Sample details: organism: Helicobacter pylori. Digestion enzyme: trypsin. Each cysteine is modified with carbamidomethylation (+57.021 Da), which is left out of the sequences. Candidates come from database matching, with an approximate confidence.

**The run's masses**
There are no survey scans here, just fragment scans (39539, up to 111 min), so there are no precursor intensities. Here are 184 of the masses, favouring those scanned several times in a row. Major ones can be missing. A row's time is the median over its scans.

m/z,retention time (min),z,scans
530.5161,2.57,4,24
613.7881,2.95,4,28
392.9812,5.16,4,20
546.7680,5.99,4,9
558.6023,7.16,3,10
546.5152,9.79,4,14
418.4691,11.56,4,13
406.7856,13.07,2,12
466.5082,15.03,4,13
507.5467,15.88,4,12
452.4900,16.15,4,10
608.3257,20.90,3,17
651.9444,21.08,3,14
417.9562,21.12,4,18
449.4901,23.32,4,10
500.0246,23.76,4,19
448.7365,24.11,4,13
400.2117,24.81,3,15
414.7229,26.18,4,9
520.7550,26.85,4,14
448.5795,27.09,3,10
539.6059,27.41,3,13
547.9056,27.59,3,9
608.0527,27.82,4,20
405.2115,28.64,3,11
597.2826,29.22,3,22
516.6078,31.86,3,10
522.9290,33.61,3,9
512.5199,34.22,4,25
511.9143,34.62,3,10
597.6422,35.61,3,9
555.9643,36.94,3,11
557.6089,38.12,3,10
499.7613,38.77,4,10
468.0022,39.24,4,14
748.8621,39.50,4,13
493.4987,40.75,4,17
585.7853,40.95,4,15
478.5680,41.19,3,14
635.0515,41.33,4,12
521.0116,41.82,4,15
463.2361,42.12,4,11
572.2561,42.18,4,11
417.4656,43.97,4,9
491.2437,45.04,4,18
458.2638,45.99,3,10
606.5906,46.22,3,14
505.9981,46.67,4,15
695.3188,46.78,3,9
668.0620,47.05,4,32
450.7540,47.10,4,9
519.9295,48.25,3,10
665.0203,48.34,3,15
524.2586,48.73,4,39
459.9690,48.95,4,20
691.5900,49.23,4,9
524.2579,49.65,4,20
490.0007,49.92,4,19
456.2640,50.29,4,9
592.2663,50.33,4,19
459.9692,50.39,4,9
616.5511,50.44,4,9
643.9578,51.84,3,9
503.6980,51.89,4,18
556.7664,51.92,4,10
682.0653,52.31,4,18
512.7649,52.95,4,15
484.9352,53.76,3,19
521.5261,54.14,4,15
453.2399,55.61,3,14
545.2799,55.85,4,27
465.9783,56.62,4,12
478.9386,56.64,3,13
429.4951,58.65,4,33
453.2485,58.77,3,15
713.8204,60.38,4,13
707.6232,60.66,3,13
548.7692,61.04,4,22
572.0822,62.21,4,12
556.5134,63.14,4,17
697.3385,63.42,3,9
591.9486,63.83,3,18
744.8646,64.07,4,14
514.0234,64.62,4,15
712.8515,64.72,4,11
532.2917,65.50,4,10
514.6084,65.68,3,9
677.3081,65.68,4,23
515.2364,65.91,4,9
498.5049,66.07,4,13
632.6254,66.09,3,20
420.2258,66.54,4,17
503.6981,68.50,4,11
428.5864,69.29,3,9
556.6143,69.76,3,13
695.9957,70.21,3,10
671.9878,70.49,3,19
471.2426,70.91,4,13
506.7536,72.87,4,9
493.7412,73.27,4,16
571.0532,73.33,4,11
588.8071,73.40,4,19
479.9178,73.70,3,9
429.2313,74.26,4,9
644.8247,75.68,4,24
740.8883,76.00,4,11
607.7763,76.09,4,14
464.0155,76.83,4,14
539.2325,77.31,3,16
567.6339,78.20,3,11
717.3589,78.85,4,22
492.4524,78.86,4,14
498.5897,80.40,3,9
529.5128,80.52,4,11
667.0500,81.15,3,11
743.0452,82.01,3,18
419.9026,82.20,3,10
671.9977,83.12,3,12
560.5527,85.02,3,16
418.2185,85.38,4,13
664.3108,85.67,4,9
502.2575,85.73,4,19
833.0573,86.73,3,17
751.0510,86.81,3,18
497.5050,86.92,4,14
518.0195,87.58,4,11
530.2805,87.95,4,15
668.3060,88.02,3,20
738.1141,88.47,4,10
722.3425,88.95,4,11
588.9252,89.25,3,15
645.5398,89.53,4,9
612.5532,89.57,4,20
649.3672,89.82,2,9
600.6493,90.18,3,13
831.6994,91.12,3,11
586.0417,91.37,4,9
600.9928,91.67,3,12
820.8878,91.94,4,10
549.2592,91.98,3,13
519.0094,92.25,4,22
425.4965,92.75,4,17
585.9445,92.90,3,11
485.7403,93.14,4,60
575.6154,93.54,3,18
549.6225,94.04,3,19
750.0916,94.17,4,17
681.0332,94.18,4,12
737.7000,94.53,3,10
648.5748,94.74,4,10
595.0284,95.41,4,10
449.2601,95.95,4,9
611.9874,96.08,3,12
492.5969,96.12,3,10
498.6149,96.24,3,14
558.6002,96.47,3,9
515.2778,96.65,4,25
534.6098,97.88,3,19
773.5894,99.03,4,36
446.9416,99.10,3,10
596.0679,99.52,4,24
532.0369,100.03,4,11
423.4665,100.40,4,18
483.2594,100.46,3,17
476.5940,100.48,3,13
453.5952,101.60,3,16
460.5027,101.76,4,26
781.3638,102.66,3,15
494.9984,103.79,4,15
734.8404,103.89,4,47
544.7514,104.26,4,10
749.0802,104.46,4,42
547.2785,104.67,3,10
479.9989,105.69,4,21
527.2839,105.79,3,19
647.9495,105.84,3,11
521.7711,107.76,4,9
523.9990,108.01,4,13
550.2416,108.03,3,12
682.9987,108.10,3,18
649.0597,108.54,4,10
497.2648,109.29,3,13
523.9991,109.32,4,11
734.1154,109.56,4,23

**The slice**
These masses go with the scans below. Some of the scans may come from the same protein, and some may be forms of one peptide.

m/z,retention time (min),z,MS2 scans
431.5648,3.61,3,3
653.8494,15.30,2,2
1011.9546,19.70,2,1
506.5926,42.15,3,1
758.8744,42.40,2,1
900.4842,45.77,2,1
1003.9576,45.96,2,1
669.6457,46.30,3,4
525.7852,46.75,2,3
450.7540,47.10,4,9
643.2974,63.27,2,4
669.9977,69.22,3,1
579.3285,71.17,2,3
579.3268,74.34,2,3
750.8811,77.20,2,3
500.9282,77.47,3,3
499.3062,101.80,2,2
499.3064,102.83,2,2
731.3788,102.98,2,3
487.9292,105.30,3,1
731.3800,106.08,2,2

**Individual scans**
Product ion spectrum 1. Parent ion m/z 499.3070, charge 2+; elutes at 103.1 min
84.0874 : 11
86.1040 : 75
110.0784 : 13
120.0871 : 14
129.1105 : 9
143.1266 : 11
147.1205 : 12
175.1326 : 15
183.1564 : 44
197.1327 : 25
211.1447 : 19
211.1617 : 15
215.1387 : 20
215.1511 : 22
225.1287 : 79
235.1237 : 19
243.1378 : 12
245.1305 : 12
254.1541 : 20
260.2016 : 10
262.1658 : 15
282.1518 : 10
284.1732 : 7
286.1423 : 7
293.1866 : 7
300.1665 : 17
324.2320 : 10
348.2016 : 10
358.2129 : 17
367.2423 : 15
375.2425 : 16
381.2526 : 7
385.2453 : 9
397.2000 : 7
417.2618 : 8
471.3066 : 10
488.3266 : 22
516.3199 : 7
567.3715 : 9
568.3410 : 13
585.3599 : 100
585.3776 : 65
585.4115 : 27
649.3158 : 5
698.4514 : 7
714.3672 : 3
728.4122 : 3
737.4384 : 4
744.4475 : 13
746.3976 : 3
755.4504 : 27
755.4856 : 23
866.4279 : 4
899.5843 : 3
Fragment ions:
y3+ +LSR 375.2425
y4+ +I 488.3266
y5+ +P 585.3776
y5++ 293.1866
y6+ +I 698.4514
y7+ +G 755.4856
b2+ +EL 243.1378
b3+ +G 300.1665
y2-NH3+ 245.1305
y3-NH3+ 358.2129
y4-NH3+ 471.3066
y5-H2O+ 567.3715
y5-NH3+ 568.3410
b2-H2O+ 225.1287
b3-H2O+ 282.1518
a2+ 215.1387
IPI internal 324.2320
LGIP internal 381.2526
Best hit: ELGIPILSR
Est. probability: 99%
Protein: a variant or close relative of UDP-N-acetylmuramate--L-alanine ligase (murC, O25340)

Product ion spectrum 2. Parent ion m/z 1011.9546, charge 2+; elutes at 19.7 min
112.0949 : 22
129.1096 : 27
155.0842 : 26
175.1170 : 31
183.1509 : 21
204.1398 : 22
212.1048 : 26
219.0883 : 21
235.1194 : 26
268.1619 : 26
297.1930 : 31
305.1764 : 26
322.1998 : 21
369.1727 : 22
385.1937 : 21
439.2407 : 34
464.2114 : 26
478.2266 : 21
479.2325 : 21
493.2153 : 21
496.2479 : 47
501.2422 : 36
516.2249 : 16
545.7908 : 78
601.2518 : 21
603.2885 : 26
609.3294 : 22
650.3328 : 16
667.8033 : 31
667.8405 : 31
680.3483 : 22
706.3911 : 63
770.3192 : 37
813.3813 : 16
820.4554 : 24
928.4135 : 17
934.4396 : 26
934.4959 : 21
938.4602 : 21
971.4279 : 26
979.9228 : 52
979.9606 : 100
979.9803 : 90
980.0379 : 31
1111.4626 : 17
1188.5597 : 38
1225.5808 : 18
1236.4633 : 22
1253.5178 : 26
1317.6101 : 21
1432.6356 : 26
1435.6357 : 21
Fragment ions:
y1+ +R 175.1170
y2+ +F 322.1998
y4+ +SS 496.2479
y5+ +I 609.3294
y6+ +P 706.3911
y7+ +N 820.4554
y8+ +N 934.4959
y9++ +R 545.7908
y10++ +D 603.2885
y11++ +E 667.8405
y17++ 938.4602
b2+ +M(ox)A 219.0883
y4-H2O+ 478.2266
y4-NH3+ 479.2325
y10-NH3+ 1188.5597
y11-NH3+ 1317.6101
y12-NH3+ 1432.6356
b2-CH4SO+ 155.0842
b3-CH4SO+ 212.1048
prec-CH4SO++ 979.9803
RNN internal 385.1937
Best hit: M(ox)AGLNADEDRNNPISSFR
Est. probability: 99%
Protein: a variant or close relative of Cell division protein FtsA (ftsA, O25629)

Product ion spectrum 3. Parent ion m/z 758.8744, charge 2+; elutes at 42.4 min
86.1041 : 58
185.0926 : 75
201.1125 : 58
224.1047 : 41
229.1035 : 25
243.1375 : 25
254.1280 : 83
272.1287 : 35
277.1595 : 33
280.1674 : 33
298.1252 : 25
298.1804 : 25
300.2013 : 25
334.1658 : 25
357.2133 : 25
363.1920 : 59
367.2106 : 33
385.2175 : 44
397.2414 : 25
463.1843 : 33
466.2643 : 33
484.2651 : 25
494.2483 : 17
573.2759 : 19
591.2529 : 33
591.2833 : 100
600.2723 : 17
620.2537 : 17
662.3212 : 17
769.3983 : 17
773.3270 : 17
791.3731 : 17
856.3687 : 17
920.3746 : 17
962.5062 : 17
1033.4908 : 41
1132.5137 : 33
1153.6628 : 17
Fragment ions:
y3+ +SEK 363.1920
y5+ +PM 591.2833
y6+ +A 662.3212
y7+ +E 791.3731
y8+ +E 920.3746
y9+ +L 1033.4908
y10+ +V 1132.5137
b2+ +SP 185.0926
b3+ +S 272.1287
b4+ +L 385.2175
b5+ +V 484.2651
y5-H2O+ 573.2759
y7-H2O+ 773.3270
b4-H2O+ 367.2106
b5-H2O+ 466.2643
a4+ 357.2133
PM internal 229.1035
LE internal 243.1375
PSL-H2O internal 280.1674
PSL internal 298.1804
PSLV internal 397.2414
Best hit: SPSLVLEEAPMSEK
Est. probability: 99%
Protein: a variant or close relative of DNA repair protein RecN (recN, O25943)

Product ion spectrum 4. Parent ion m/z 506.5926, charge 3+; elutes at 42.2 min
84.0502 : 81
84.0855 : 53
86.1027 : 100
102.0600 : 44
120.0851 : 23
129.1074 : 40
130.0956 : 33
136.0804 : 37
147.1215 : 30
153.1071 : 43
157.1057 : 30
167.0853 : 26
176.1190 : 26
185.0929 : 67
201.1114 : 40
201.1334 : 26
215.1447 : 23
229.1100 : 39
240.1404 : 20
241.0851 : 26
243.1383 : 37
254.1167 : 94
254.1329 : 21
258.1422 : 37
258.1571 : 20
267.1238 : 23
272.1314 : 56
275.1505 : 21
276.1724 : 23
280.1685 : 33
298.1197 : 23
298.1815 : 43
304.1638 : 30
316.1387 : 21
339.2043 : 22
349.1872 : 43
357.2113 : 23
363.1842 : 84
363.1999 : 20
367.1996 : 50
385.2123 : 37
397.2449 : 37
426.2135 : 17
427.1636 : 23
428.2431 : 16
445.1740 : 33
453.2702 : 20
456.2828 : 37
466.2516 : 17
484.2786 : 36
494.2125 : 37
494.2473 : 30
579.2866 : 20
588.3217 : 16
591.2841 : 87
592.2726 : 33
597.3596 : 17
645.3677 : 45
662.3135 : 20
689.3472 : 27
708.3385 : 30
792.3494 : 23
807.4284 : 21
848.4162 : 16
Fragment ions:
y3+ +SEK 363.1842
y4+ +M 494.2125
y5+ +P 591.2841
y6+ +A 662.3135
b2+ +SP 185.0929
b3+ +S 272.1314
b4+ +L 385.2123
b5+ +V 484.2786
b6+ +L 597.3596
y2-H2O+ 258.1422
b2-H2O+ 167.0853
b3-H2O+ 254.1167
b4-H2O+ 367.1996
b5-H2O+ 466.2516
a4+ 357.2113
a5+ 456.2828
PSL-H2O internal 280.1685
PMS-H2O internal 298.1197
PSL internal 298.1815
PMS internal 316.1387
PSLV internal 397.2449
PMSE internal 445.1740
Best hit: SPSLVLEEAPMSEK as its M+1 isotope
Est. probability: 98%
Protein: a variant or close relative of DNA repair protein RecN (recN, O25943)

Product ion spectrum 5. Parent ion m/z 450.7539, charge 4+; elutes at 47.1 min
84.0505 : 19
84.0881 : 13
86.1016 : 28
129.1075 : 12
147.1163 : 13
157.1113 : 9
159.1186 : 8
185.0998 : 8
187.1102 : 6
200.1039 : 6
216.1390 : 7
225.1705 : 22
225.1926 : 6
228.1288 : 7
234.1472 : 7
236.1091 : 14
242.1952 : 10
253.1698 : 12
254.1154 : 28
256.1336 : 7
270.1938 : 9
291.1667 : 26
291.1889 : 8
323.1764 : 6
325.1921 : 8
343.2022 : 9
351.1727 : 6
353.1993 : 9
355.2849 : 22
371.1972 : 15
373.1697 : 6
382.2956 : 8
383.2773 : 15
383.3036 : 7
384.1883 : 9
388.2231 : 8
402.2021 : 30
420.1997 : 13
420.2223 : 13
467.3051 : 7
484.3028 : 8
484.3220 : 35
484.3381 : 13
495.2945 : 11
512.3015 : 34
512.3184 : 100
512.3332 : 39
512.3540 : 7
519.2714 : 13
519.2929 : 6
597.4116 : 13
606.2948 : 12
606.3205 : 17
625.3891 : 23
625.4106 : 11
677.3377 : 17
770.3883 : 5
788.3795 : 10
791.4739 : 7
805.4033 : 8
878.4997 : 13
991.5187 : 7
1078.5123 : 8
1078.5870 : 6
Fragment ions:
y1+ +K 147.1163
y2+ +S 234.1472
y3+ +G 291.1667
y4+ +E 420.1997
y5+ +V 519.2714
y6+ +S 606.3205
y7+ +A 677.3377
y8+ +Q 805.4033
y10+ +SV 991.5187
y11+ +S 1078.5123
b2+ +RI 270.1938
b3+ +I 383.2773
b4+ +E 512.3184
b5+ +I 625.4106
y2-H2O+ 216.1390
y4-H2O+ 402.2021
y8-NH3+ 788.3795
b2-NH3+ 253.1698
b4-NH3+ 495.2945
b7-H2O+ 791.4739
b8-H2O+ 878.4997
a2+ 242.1952
a3+ 355.2849
a4+ 484.3220
a5+ 597.4116
SV internal 187.1102
QA internal 200.1039
PSSV internal 371.1972
SVEG internal 373.1697
Best hit: RIIEIPSSVQASVEGSK
Est. probability: 99%
Protein: Large ribosomal subunit protein uL6 (rplF, P56034)

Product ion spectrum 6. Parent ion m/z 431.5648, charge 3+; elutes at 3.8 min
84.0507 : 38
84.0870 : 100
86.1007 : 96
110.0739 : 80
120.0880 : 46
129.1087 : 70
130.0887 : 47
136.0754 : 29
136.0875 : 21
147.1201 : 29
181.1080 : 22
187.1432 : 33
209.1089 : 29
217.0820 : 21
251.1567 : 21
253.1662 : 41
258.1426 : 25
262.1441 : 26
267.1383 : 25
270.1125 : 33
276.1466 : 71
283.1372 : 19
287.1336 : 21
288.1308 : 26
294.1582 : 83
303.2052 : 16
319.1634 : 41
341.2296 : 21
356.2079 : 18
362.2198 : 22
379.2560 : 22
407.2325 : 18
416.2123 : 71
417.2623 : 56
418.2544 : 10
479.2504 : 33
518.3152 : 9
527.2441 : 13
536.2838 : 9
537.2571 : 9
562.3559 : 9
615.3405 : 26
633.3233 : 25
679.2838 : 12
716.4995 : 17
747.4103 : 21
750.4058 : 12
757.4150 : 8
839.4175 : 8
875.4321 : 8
Fragment ions: none
Best hit: no peptide assigned

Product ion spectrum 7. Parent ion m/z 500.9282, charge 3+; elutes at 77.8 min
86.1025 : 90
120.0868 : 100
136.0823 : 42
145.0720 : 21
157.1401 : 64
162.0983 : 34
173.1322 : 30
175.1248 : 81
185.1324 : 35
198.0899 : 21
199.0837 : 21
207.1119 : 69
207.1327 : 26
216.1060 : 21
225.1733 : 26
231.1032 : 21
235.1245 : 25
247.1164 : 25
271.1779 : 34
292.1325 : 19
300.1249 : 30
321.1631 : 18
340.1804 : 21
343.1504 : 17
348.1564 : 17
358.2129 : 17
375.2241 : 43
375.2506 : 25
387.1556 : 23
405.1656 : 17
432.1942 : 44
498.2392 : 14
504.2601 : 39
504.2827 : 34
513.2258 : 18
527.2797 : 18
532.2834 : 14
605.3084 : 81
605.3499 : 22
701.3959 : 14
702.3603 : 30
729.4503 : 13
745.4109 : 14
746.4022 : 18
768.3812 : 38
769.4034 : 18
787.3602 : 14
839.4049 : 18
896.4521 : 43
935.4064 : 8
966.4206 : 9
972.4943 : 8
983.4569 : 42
Fragment ions:
y1+ +R 175.1248
y3+ +SI 375.2241
y4+ +E 504.2827
y5+ +T 605.3084
y6+ +Y 768.3812
y7+ +A 839.4049
y9+ +SG 983.4569
b2+ +AI 185.1324
b6+ 605.3499
b9+ +GAY 896.4521
y2-NH3+ 271.1779
y3-NH3+ 358.2129
y9-NH3+ 966.4206
FSG internal 292.1325
Best hit: AIVSFSGAYTESIR
Est. probability: 99%
Protein: Cell division protein FtsA (ftsA, O25629)

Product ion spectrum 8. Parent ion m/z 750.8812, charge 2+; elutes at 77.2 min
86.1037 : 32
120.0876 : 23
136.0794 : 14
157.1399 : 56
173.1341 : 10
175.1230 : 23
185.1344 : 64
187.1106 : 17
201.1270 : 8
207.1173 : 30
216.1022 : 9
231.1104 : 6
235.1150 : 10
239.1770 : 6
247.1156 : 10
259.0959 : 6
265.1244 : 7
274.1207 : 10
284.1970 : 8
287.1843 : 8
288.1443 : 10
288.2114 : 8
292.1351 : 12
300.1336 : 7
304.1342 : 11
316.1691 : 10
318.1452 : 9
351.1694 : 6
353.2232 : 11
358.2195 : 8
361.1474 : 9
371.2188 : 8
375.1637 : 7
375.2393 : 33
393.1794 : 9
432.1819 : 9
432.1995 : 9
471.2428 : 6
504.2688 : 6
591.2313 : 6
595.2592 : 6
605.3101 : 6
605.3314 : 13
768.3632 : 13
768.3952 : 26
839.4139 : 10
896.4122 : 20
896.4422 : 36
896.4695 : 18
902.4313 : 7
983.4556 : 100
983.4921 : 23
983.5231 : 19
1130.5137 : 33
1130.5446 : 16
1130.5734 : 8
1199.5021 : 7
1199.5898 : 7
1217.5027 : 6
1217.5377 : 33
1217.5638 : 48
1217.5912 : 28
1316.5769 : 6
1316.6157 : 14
The same neutral mass as scan 7, at another charge. Shared peaks include scan 7's b2+, b9+, y1+, y6+ and y7+.
Fragment ions:
y1+ +R 175.1230
y2+ +I 288.2114
y3+ +S 375.2393
y4+ +E 504.2688
y6+ +YT 768.3952
y7+ +A 839.4139
y9+ +SG 983.4921
y10+ +F 1130.5446
y11+ +S 1217.5912
y12+ +V 1316.6157
b2+ +AI 185.1344
b3+ +V 284.1970
b4+ +S 371.2188
b6+ +FS 605.3314
b9+ +GAY 896.4422
y3-NH3+ 358.2195
y11-H2O+ 1199.5898
b4-H2O+ 353.2232
SGA internal 216.1022
FSG-H2O internal 274.1207
FSG internal 292.1351
GAYT internal 393.1794
Best hit: AIVSFSGAYTESIR
Est. probability: 99%
Protein: Cell division protein FtsA (ftsA, O25629)

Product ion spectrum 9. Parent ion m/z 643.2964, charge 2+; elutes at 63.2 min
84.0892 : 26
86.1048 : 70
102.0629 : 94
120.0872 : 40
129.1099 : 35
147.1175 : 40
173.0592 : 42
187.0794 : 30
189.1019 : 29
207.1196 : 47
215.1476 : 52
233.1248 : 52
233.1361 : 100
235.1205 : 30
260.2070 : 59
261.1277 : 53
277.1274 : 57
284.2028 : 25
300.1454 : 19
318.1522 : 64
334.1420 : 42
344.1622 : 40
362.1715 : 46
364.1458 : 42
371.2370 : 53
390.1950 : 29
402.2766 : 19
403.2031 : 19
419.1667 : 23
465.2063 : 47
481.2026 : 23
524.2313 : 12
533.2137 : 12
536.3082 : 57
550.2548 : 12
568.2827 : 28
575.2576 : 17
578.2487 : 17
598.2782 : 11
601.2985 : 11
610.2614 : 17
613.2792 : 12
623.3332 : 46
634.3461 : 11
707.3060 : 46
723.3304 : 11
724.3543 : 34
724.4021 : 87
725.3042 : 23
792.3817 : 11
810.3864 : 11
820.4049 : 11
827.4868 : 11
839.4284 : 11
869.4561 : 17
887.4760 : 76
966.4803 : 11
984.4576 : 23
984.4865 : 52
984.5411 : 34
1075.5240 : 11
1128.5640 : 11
Fragment ions:
y1+ +K 147.1175
y2+ +L 260.2070
y4+ +FE 536.3082
y5+ +S 623.3332
y6+ +T 724.4021
y7+ +Y 887.4760
y8+ +P 984.4865
b2+ +DG 173.0592
y3-H2O+ 371.2370
y7-H2O+ 869.4561
y8-H2O+ 966.4803
TSFE internal 465.2063
Best hit: DGEPYTSFELK
Est. probability: 99%
Protein: UDP-N-acetylmuramate--L-alanine ligase (murC, O25340)

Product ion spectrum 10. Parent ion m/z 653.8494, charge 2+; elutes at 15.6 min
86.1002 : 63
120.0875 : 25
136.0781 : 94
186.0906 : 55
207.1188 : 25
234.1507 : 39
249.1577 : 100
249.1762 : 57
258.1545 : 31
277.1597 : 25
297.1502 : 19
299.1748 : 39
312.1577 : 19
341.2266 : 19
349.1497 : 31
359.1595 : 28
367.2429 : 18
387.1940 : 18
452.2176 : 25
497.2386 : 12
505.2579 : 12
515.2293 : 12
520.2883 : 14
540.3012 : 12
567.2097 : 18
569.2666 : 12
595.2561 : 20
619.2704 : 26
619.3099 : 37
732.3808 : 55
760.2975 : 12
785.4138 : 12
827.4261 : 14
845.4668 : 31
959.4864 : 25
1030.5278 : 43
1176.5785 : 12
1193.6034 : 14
Fragment ions:
y4+ 505.2579
y5+ +N 619.3099
y6+ +L 732.3808
y7+ +L 845.4668
y8+ +N 959.4864
y9+ +A 1030.5278
y10+ +Y 1193.6034
b2+ +IY 277.1597
y2-H2O+ 258.1545
y3-NH3+ 387.1940
y7-H2O+ 827.4261
y10-NH3+ 1176.5785
b7-NH3+ 785.4138
a2+ 249.1577
YAN internal 349.1497
imm. Y 136.0781
Best hit: IYANLLNTQEK
Est. probability: 99%
Protein: UDP-N-acetylmuramate--L-alanine ligase (murC, O25340)

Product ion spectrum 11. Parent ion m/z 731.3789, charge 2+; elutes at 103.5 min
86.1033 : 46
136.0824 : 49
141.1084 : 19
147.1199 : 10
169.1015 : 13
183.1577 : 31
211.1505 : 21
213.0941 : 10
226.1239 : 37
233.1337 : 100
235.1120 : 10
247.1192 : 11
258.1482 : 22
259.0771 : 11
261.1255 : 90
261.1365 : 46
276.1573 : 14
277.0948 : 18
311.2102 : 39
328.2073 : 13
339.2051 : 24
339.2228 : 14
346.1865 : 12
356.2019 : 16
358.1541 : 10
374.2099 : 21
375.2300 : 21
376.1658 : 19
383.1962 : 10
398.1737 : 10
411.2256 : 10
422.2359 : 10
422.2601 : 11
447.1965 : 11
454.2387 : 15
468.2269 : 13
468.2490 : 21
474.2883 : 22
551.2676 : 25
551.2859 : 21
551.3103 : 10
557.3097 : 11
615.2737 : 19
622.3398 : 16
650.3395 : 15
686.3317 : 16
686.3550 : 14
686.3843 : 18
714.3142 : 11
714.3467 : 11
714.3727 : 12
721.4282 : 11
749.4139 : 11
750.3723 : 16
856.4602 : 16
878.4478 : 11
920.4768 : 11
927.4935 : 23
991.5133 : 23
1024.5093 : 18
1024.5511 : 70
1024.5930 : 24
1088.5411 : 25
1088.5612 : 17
Fragment ions:
y2+ +EK 276.1573
y3+ +V 375.2300
y4+ +V 474.2883
y6+ +EM(ox) 750.3723
y8+ +GI 920.4768
y9+ +A 991.5133
y10+ +P 1088.5612
b2+ +YP 261.1255
b3+ +I 374.2099
y2-H2O+ 258.1482
b3-H2O+ 356.2019
a2+ 233.1337
PAG internal 226.1239
IPAG internal 339.2051
M(ox)VV internal 346.1865
GIEM(ox) internal 447.1965
PAGIE internal 468.2490
PAGIEM(ox) internal 615.2737
Best hit: YPIPAGIEM(ox)VVEK
Est. probability: 99%
Protein: Large ribosomal subunit protein uL6 (rplF, P56034)

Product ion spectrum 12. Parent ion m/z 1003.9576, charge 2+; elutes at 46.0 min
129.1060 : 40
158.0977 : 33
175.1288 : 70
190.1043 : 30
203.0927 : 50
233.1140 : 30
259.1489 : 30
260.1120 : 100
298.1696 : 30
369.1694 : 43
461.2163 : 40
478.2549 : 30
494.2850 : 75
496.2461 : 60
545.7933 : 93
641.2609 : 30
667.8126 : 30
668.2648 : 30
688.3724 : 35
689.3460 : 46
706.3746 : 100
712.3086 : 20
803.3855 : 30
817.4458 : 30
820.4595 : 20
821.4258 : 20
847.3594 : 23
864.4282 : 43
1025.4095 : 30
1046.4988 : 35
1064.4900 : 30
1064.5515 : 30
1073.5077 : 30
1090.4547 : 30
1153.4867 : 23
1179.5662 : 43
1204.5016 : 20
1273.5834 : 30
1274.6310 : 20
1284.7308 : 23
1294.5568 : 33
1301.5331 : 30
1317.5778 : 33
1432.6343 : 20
Against scan 2, this peptide measures about 15.99 Da lighter. Recurring here: scan 2's y4+, y6+, y7+ and y9++. Moved by the same mass: that scan's b2+ to 203.0927.
Fragment ions:
y4+ 496.2461
y6+ +PI 706.3746
y7+ +N 820.4595
y9++ +RN 545.7933
y11++ +ED 667.8126
b2+ +MA 203.0927
b3+ +G 260.1120
b10+ 1073.5077
b12+ +NN 1301.5331
y1-NH3+ 158.0977
y4-H2O+ 478.2549
y6-H2O+ 688.3724
y6-NH3+ 689.3460
y7-NH3+ 803.3855
y11-NH3+ 1317.5778
y12-NH3+ 1432.6343
Best hit: MAGLNADEDRNNPISSFR
Est. probability: 90%
Protein: a variant or close relative of Cell division protein FtsA (ftsA, O25629)

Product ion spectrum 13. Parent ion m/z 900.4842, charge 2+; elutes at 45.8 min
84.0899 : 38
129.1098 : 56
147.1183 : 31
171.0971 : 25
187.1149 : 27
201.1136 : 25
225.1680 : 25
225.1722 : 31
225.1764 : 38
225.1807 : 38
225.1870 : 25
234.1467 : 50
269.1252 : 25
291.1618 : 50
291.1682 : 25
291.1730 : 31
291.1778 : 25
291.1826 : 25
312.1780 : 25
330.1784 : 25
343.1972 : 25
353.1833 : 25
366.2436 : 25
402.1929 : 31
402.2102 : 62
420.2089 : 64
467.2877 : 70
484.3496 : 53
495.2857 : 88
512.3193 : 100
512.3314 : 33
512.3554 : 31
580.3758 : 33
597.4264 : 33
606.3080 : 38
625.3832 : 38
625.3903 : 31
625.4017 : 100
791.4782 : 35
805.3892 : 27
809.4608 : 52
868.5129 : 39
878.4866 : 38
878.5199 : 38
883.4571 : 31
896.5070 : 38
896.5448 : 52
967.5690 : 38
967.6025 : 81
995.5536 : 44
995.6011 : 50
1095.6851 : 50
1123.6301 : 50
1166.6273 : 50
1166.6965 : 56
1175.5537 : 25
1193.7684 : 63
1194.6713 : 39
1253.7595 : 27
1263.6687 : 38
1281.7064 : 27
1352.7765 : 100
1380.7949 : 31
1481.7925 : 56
Same neutral mass as scan 5, in a different charge state. Recurring here: that scan's b4+, b5+, y1+, y2+, y3+, y4+, y6+ and y8+.
Fragment ions:
y1+ +K 147.1183
y2+ +S 234.1467
y3+ +G 291.1682
y4+ +E 420.2089
y6+ +SV 606.3080
y8+ +QA 805.3892
y12+ 1175.5537
b4+ 512.3193
b5+ +I 625.4017
b7+ +PS 809.4608
b8+ +S 896.5070
b9+ +V 995.6011
b10+ +Q 1123.6301
b11+ +A 1194.6713
b12+ +S 1281.7064
b13+ +V 1380.7949
y4-H2O+ 402.1929
b3-NH3+ 366.2436
b4-NH3+ 495.2857
b7-H2O+ 791.4782
b8-H2O+ 878.5199
b12-H2O+ 1263.6687
a1+ 129.1098
a8+ 868.5129
a9+ 967.6025
a11+ 1166.6965
a13+ 1352.7765
Best hit: RIIEIPSSVQASVEGSK
Est. probability: 99%
Protein: Large ribosomal subunit protein uL6 (rplF, P56034)

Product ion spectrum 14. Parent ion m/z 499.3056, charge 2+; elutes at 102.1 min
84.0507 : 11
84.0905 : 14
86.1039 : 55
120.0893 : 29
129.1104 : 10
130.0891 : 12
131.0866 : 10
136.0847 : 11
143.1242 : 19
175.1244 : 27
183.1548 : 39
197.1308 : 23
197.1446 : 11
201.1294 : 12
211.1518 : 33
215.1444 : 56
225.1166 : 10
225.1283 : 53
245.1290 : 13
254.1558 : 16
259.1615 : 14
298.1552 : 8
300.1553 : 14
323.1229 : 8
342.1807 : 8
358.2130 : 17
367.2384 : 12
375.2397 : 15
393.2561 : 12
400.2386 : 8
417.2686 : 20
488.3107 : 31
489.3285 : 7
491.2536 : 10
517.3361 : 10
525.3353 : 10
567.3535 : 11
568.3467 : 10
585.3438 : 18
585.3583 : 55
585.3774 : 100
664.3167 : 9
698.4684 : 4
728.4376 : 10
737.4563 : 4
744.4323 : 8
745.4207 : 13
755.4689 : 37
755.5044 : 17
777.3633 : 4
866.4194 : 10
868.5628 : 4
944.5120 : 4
The same precursor as scan 1. Recurring here: scan 1's y3+, y5+, y6+ and y7+.
Fragment ions:
y1+ +R 175.1244
y3+ +LS 375.2397
y4+ +I 488.3107
y5+ +P 585.3774
y6+ +I 698.4684
y7+ +G 755.4689
y8+ +L 868.5628
b3+ +ELG 300.1553
y2-NH3+ 245.1290
y3-NH3+ 358.2130
y5-H2O+ 567.3535
y5-NH3+ 568.3467
y7-H2O+ 737.4563
b2-H2O+ 225.1283
a2+ 215.1444
Best hit: ELGIPILSR
Est. probability: 99%
Protein: a variant or close relative of UDP-N-acetylmuramate--L-alanine ligase (murC, O25340)

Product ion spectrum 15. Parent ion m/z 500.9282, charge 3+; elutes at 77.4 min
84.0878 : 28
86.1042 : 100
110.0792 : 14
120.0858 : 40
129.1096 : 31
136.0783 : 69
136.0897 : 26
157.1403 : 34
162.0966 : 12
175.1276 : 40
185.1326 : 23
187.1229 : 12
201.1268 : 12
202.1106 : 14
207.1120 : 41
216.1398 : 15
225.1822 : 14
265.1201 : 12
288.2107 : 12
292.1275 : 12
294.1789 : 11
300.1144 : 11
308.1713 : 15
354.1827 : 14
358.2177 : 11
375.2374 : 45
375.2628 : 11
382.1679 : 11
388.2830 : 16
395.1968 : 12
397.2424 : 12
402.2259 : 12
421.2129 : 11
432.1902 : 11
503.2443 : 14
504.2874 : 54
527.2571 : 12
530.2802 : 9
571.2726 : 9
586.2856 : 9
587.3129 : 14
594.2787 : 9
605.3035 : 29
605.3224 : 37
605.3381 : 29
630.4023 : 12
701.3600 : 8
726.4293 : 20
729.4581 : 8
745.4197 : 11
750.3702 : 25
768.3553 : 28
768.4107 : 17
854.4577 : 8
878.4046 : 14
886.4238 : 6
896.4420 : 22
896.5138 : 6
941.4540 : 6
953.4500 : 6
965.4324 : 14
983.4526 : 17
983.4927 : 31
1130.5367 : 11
Same precursor as scan 7 and at about the same time. The peaks in common include that scan's b2+, b9+, y1+ and y4+.
Fragment ions:
y1+ +R 175.1276
y2+ +I 288.2107
y3+ +S 375.2374
y4+ +E 504.2874
y6+ +YT 768.4107
y9+ +SGA 983.4927
y10+ +F 1130.5367
b2+ +AI 185.1326
b6+ 605.3224
b9+ +GAY 896.4420
y2-NH3++ 136.0897
y3-NH3+ 358.2177
y6-H2O+ 750.3702
y8-H2O+ 878.4046
y9-H2O+ 965.4324
b6-H2O+ 587.3129
a2+ 157.1403
VSFS internal 421.2129
imm. Y 136.0783
Best hit: AIVSFSGAYTESIR
Est. probability: 99%
Protein: Cell division protein FtsA (ftsA, O25629)

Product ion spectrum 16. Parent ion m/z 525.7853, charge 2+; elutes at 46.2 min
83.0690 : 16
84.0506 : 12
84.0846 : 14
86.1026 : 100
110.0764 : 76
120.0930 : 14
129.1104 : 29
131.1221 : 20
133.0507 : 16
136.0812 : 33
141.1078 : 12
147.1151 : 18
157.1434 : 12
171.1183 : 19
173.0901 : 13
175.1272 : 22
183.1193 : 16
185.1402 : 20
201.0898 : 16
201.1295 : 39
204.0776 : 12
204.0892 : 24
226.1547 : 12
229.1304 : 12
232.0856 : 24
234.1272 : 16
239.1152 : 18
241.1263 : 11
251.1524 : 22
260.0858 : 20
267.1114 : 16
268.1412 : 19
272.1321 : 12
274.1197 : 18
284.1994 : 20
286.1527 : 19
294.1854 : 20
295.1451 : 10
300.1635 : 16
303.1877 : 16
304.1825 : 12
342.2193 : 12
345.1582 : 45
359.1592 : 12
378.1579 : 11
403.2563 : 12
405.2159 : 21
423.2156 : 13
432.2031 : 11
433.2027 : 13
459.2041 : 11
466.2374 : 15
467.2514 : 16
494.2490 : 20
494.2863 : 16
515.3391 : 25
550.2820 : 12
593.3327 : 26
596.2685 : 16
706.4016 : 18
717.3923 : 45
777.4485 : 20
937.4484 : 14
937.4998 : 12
Fragment ions:
y1+ +K 147.1151
y2+ +F 294.1854
y3+ +E 423.2156
y4+ +A 494.2490
y5+ +V 593.3327
y6+ +I 706.4016
y7+ +A 777.4485
y8+ +C 937.4998
b2+ +IC 274.1197
b3+ +A 345.1582
y3-H2O+ 405.2159
y4-NH3++ 239.1152
Best hit: ICAIVAEFK
Est. probability: 99%
Protein: Cell division protein FtsA (ftsA, O25629)

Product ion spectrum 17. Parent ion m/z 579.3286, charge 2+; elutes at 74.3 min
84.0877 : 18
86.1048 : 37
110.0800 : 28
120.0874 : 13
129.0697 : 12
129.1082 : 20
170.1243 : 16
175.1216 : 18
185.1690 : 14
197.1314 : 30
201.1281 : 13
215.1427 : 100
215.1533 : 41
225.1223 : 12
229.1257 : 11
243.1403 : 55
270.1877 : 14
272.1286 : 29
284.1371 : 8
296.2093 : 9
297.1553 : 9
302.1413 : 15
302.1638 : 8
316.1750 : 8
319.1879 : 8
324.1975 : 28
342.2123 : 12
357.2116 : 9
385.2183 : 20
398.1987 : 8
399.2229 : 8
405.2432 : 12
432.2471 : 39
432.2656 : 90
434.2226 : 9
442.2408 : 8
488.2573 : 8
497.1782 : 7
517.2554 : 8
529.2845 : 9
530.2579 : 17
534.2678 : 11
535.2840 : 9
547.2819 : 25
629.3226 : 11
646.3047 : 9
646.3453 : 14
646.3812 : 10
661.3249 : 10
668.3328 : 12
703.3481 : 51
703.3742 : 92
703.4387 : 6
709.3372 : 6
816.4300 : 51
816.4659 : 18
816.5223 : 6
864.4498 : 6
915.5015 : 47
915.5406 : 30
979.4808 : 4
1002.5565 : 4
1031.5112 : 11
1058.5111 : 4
Fragment ions:
y1+ +R 175.1216
y3+ +GS 319.1879
y4+ +L 432.2656
y5+ +D 547.2819
y6+ +V 646.3453
y7+ +G 703.3742
y8+ +I 816.4659
y9+ +V 915.5406
b2+ +EI 243.1403
b3+ +V 342.2123
y3-NH3+ 302.1413
y5-H2O+ 529.2845
y5-NH3+ 530.2579
y6-NH3+ 629.3226
b2-H2O+ 225.1223
b3-H2O+ 324.1975
a2+ 215.1427
DL-CO internal 201.1281
DL internal 229.1257
VIG internal 270.1877
GVD internal 272.1286
IGVD internal 385.2183
Best hit: EIVIGVDLGSR
Est. probability: 50%
Other candidates: EIVIGVDIGSR (confidence 50%)
I/L variants: identical fragment masses.
Protein: Cell division protein FtsA (ftsA, O25629)

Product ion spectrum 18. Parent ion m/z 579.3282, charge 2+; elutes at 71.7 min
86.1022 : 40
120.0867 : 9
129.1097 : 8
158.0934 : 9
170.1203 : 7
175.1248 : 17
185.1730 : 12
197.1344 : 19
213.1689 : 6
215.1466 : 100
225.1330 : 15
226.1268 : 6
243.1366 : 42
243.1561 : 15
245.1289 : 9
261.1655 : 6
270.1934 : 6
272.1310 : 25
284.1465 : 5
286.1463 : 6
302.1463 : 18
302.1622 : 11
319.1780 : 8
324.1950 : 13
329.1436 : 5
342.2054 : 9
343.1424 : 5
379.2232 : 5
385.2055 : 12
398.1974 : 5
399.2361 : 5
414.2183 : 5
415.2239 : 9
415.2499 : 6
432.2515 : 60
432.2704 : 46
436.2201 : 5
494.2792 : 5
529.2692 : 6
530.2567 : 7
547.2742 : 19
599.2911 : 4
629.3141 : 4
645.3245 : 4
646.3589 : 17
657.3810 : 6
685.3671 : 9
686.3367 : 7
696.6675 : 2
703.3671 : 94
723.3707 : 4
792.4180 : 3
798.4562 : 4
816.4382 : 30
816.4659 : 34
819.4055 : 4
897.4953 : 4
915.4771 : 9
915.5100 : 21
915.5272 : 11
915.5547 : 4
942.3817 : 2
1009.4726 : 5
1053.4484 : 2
Fragment ions:
y1+ +R 175.1248
y3+ +GS 319.1780
y4+ +L 432.2515
y5+ +D 547.2742
y6+ +V 646.3589
y7+ +G 703.3671
y8+ +I 816.4659
y9+ +V 915.5272
b2+ +EI 243.1366
b3+ +V 342.2054
y1-NH3+ 158.0934
y2-NH3+ 245.1289
y3-NH3+ 302.1463
y4-NH3+ 415.2239
y5-H2O+ 529.2692
y5-NH3+ 530.2567
y6-NH3+ 629.3141
y7-H2O+ 685.3671
y7-NH3+ 686.3367
y8-H2O+ 798.4562
y9-H2O+ 897.4953
b2-H2O+ 225.1330
b3-H2O+ 324.1950
b5-H2O+ 494.2792
a2+ 215.1466
GVD internal 272.1310
DLG internal 286.1463
IGVD internal 385.2055
Best hit: EIVIGVDLGSR
Est. probability: 50%
Other candidates: EIVIGVDIGSR (confidence 50%)
I/L variants: identical fragment masses.
Protein: Cell division protein FtsA (ftsA, O25629)

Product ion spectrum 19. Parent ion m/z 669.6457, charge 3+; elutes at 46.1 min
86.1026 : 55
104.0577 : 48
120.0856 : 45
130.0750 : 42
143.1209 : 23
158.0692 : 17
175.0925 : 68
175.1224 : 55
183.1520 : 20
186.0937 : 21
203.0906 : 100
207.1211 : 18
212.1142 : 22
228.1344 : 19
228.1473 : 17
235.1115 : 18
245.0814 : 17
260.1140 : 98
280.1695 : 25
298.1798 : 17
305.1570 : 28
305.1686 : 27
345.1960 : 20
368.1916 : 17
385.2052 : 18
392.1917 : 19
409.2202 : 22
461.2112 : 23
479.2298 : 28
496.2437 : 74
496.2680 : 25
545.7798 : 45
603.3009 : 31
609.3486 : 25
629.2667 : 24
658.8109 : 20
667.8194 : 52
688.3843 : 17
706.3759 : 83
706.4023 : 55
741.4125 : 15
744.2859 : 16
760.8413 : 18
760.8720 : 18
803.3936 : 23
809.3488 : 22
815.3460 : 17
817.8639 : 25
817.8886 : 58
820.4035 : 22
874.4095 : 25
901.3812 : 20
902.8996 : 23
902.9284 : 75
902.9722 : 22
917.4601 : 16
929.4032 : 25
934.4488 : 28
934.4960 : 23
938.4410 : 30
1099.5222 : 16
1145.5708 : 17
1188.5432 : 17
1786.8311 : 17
The same neutral mass as scan 12, in a different charge state and at about the same time. Recurring here: scan 12's b2+, b3+, y4+, y6+, y9++ and y11++.
Fragment ions:
y1+ +R 175.1224
y3+ +SF 409.2202
y4+ +S 496.2437
y5+ +I 609.3486
y5++ 305.1686
y6+ +P 706.3759
y7+ +N 820.4035
y8+ +N 934.4960
y9++ +R 545.7798
y10++ +D 603.3009
y11++ +E 667.8194
y13++ +AD 760.8720
y14++ +N 817.8886
y15++ +L 874.4095
y16++ +G 902.9284
y17++ +A 938.4410
b2+ +MA 203.0906
b3+ +G 260.1140
y2-NH3+ 305.1570
y3-NH3+ 392.1917
y4-NH3+ 479.2298
y6-H2O+ 688.3843
y6-NH3++ 345.1960
y7-NH3+ 803.3936
y8-NH3+ 917.4601
y10-NH3+ 1188.5432
y11-H2O++ 658.8109
y14-NH3++ 809.3488
y16-H2O+ 1786.8311
a2+ 175.0925
LN internal 228.1344
PIS internal 298.1798
PISS internal 385.2052
Best hit: MAGLNADEDRNNPISSFR
Est. probability: 99%
Protein: a variant or close relative of Cell division protein FtsA (ftsA, O25629)

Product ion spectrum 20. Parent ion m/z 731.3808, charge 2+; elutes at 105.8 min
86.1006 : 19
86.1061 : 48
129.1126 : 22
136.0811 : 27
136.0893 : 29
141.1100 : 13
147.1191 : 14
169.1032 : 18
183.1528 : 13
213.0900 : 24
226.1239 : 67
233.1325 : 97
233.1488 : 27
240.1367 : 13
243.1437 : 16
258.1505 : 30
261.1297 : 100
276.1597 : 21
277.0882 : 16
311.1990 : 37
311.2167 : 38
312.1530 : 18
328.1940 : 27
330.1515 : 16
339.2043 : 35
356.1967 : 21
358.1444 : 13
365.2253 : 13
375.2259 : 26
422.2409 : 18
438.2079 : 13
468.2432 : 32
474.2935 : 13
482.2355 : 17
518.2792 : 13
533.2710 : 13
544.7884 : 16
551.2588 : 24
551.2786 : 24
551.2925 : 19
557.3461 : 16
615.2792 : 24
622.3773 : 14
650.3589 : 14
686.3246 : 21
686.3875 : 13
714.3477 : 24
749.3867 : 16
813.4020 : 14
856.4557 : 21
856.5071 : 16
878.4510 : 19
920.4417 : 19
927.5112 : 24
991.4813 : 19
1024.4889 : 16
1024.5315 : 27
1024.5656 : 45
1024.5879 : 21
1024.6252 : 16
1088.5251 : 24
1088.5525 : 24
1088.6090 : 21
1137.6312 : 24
Same precursor as scan 11, but 2 min later. The peaks in common include that scan's b2+, y2+, y3+, y4+ and y10+.
Fragment ions:
y2+ +EK 276.1597
y3+ +V 375.2259
y4+ +V 474.2935
y8+ 920.4417
y9+ +A 991.4813
y10+ +P 1088.5525
y10++ 544.7884
b2+ +YP 261.1297
y2-H2O+ 258.1505
y9-CH4SO+ 927.5112
y10-CH4SO+ 1024.5656
b3-H2O+ 356.1967
a1+ 136.0811
a2+ 233.1325
PAG internal 226.1239
IPAG internal 339.2043
PAGIE internal 468.2432
PAGIEM(ox) internal 615.2792
Best hit: YPIPAGIEM(ox)VVEK
Est. probability: 99%
Protein: Large ribosomal subunit protein uL6 (rplF, P56034)

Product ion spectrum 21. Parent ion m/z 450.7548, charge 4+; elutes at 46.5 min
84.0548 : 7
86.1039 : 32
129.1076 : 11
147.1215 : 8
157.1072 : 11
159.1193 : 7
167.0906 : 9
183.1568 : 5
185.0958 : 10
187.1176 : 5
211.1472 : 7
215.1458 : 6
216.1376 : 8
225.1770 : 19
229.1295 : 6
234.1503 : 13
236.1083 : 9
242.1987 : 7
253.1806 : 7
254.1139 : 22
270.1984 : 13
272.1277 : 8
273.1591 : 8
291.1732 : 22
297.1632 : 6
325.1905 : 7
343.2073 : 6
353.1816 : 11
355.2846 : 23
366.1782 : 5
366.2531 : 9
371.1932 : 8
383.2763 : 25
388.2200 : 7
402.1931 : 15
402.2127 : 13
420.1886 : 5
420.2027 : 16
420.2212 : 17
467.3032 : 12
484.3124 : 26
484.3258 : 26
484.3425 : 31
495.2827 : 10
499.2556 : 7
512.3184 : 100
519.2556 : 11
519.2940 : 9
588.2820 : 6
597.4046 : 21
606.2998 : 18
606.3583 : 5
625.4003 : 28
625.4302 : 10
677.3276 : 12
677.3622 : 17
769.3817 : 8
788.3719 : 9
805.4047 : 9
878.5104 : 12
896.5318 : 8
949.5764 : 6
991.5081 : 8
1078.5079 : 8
Same precursor as scan 5. Shared peaks include that scan's b4+, b5+, y2+, y3+, y4+, y8+, y10+ and y11+.
Fragment ions:
y2+ +SK 234.1503
y3+ +G 291.1732
y4+ +E 420.2027
y5+ +V 519.2940
y6+ +S 606.2998
y7+ +A 677.3622
y8+ +Q 805.4047
y10+ +SV 991.5081
y11+ +S 1078.5079
y12++ +P 588.2820
b2+ +RI 270.1984
b3+ +I 383.2763
b4+ +E 512.3184
b5+ +I 625.4003
b8+ +PSS 896.5318
y2-H2O+ 216.1376
y3-H2O+ 273.1591
y4-H2O+ 402.1931
y8-NH3+ 788.3719
b3-NH3+ 366.2531
b4-NH3+ 495.2827
b8-H2O+ 878.5104
a2+ 242.1987
a3+ 355.2846
a4+ 484.3258
a5+ 597.4046
PS internal 185.0958
IP internal 211.1472
PSS-H2O internal 254.1139
PSS internal 272.1277
PSSV internal 371.1932
PSSVQ internal 499.2556
Best hit: RIIEIPSSVQASVEGSK
Est. probability: 99%
Protein: Large ribosomal subunit protein uL6 (rplF, P56034)

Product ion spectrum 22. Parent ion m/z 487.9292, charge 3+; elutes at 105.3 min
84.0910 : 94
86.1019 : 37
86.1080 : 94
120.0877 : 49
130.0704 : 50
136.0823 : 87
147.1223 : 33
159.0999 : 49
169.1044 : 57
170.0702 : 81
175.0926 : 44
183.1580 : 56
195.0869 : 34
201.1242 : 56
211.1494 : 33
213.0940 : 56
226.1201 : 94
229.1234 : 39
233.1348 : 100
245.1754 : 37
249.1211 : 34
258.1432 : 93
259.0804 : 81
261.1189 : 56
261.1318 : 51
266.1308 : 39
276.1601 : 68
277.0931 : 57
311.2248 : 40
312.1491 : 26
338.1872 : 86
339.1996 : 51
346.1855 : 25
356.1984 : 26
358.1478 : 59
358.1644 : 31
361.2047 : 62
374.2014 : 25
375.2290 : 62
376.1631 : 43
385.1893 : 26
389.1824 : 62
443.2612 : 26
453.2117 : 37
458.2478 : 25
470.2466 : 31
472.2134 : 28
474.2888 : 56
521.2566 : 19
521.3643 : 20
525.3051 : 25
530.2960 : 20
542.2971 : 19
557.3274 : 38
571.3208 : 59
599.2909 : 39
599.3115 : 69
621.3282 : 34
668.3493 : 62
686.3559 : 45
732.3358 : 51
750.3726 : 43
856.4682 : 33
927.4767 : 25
The same neutral mass as scan 20, at another charge. The peaks in common include scan 20's y2+, y3+ and y4+.
Fragment ions:
y2+ +EK 276.1601
y3+ +V 375.2290
y4+ +V 474.2888
y5+ +M(ox) 621.3282
y6+ +E 750.3726
b2+ +YP 261.1189
b3+ +I 374.2014
b5+ +PA 542.2971
b6+ +G 599.3115
y2-H2O+ 258.1432
y2-NH3++ 130.0704
y5-CH4SO+ 557.3274
y6-H2O+ 732.3358
y8-CH4SO+ 856.4682
b3-H2O+ 356.1984
a2+ 233.1348
a6+ 571.3208
PAG internal 226.1201
IPAG internal 339.1996
M(ox)VV internal 346.1855
Best hit: YPIPAGIEM(ox)VVEK
Est. probability: 99%
Protein: Large ribosomal subunit protein uL6 (rplF, P56034)

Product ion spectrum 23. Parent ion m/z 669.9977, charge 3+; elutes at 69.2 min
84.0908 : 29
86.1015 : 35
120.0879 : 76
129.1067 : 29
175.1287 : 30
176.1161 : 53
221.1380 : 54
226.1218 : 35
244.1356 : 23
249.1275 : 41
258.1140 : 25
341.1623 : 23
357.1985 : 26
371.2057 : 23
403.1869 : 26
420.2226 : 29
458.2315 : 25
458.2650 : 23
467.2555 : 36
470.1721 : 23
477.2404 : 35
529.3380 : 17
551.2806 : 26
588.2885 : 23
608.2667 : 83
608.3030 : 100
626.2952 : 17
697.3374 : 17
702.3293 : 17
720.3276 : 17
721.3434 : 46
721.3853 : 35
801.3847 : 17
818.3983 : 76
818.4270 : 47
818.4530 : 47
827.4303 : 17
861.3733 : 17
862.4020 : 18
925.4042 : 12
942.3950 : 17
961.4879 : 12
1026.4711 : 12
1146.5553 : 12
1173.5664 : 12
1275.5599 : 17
Fragment ions:
y4+ 420.2226
y5+ +M 551.2806
y6+ +G 608.2667
y7+ +L 721.3853
y8+ +P 818.4270
y11+ +VND 1146.5553
y12+ +E 1275.5599
y13++ +Q 702.3293
b2+ +FT 249.1275
b4+ +LD 477.2404
b7+ +KQE 862.4020
b8+ +V 961.4879
y4-NH3+ 403.1869
y8-NH3+ 801.3847
y9-H2O++ 458.2315
b5-NH3+ 588.2885
b10-NH3+ 1173.5664
TLDK internal 458.2650
Best hit: FTLDKQEVNDPLGMSGTR
Est. probability: 99%
Protein: Cell division protein FtsA (ftsA, O25629)

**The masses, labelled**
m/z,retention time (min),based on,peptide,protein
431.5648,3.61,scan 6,unlabelled,-
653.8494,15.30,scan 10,IYANLLNTQEK,murC
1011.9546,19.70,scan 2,M(ox)AGLNADEDRNNPISSFR,a variant or close relative of ftsA
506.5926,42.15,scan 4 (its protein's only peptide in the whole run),SPSLVLEEAPMSEK as its M+1 isotope,a variant or close relative of recN (rests on one peptide)
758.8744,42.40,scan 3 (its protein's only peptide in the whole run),SPSLVLEEAPMSEK,a variant or close relative of recN (rests on one peptide)
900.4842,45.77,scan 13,RIIEIPSSVQASVEGSK,rplF
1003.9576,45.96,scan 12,MAGLNADEDRNNPISSFR,a variant or close relative of ftsA
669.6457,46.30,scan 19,MAGLNADEDRNNPISSFR,a variant or close relative of ftsA
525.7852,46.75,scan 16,ICAIVAEFK,ftsA
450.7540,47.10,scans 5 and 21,RIIEIPSSVQASVEGSK,rplF
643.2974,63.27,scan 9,DGEPYTSFELK,murC
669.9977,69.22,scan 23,FTLDKQEVNDPLGMSGTR,ftsA
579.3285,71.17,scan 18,EIVIGVDLGSR (I or L uncertain),ftsA
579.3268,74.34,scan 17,EIVIGVDLGSR (I or L uncertain),ftsA
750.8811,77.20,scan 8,AIVSFSGAYTESIR,ftsA
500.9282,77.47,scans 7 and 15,AIVSFSGAYTESIR,ftsA
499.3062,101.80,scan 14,ELGIPILSR,a variant or close relative of murC
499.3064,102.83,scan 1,ELGIPILSR,a variant or close relative of murC
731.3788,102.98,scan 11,YPIPAGIEM(ox)VVEK,rplF
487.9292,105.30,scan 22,YPIPAGIEM(ox)VVEK,rplF
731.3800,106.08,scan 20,YPIPAGIEM(ox)VVEK,rplF

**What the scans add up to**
- Scans 1, 9, 10 and 14: 3 peptides of UDP-N-acetylmuramate--L-alanine ligase (murC, O25340) or of its close relatives.
- Scans 2, 7, 8, 12, 15, 16, 17, 18, 19 and 23: 5 peptides of Cell division protein FtsA (ftsA, O25629) or of its close relatives.
- Scans 5, 11, 13, 20, 21 and 22: 2 peptides of Large ribosomal subunit protein uL6 (rplF, P56034). These scans cover residues 7-23 and 115-127 of its 178 residues.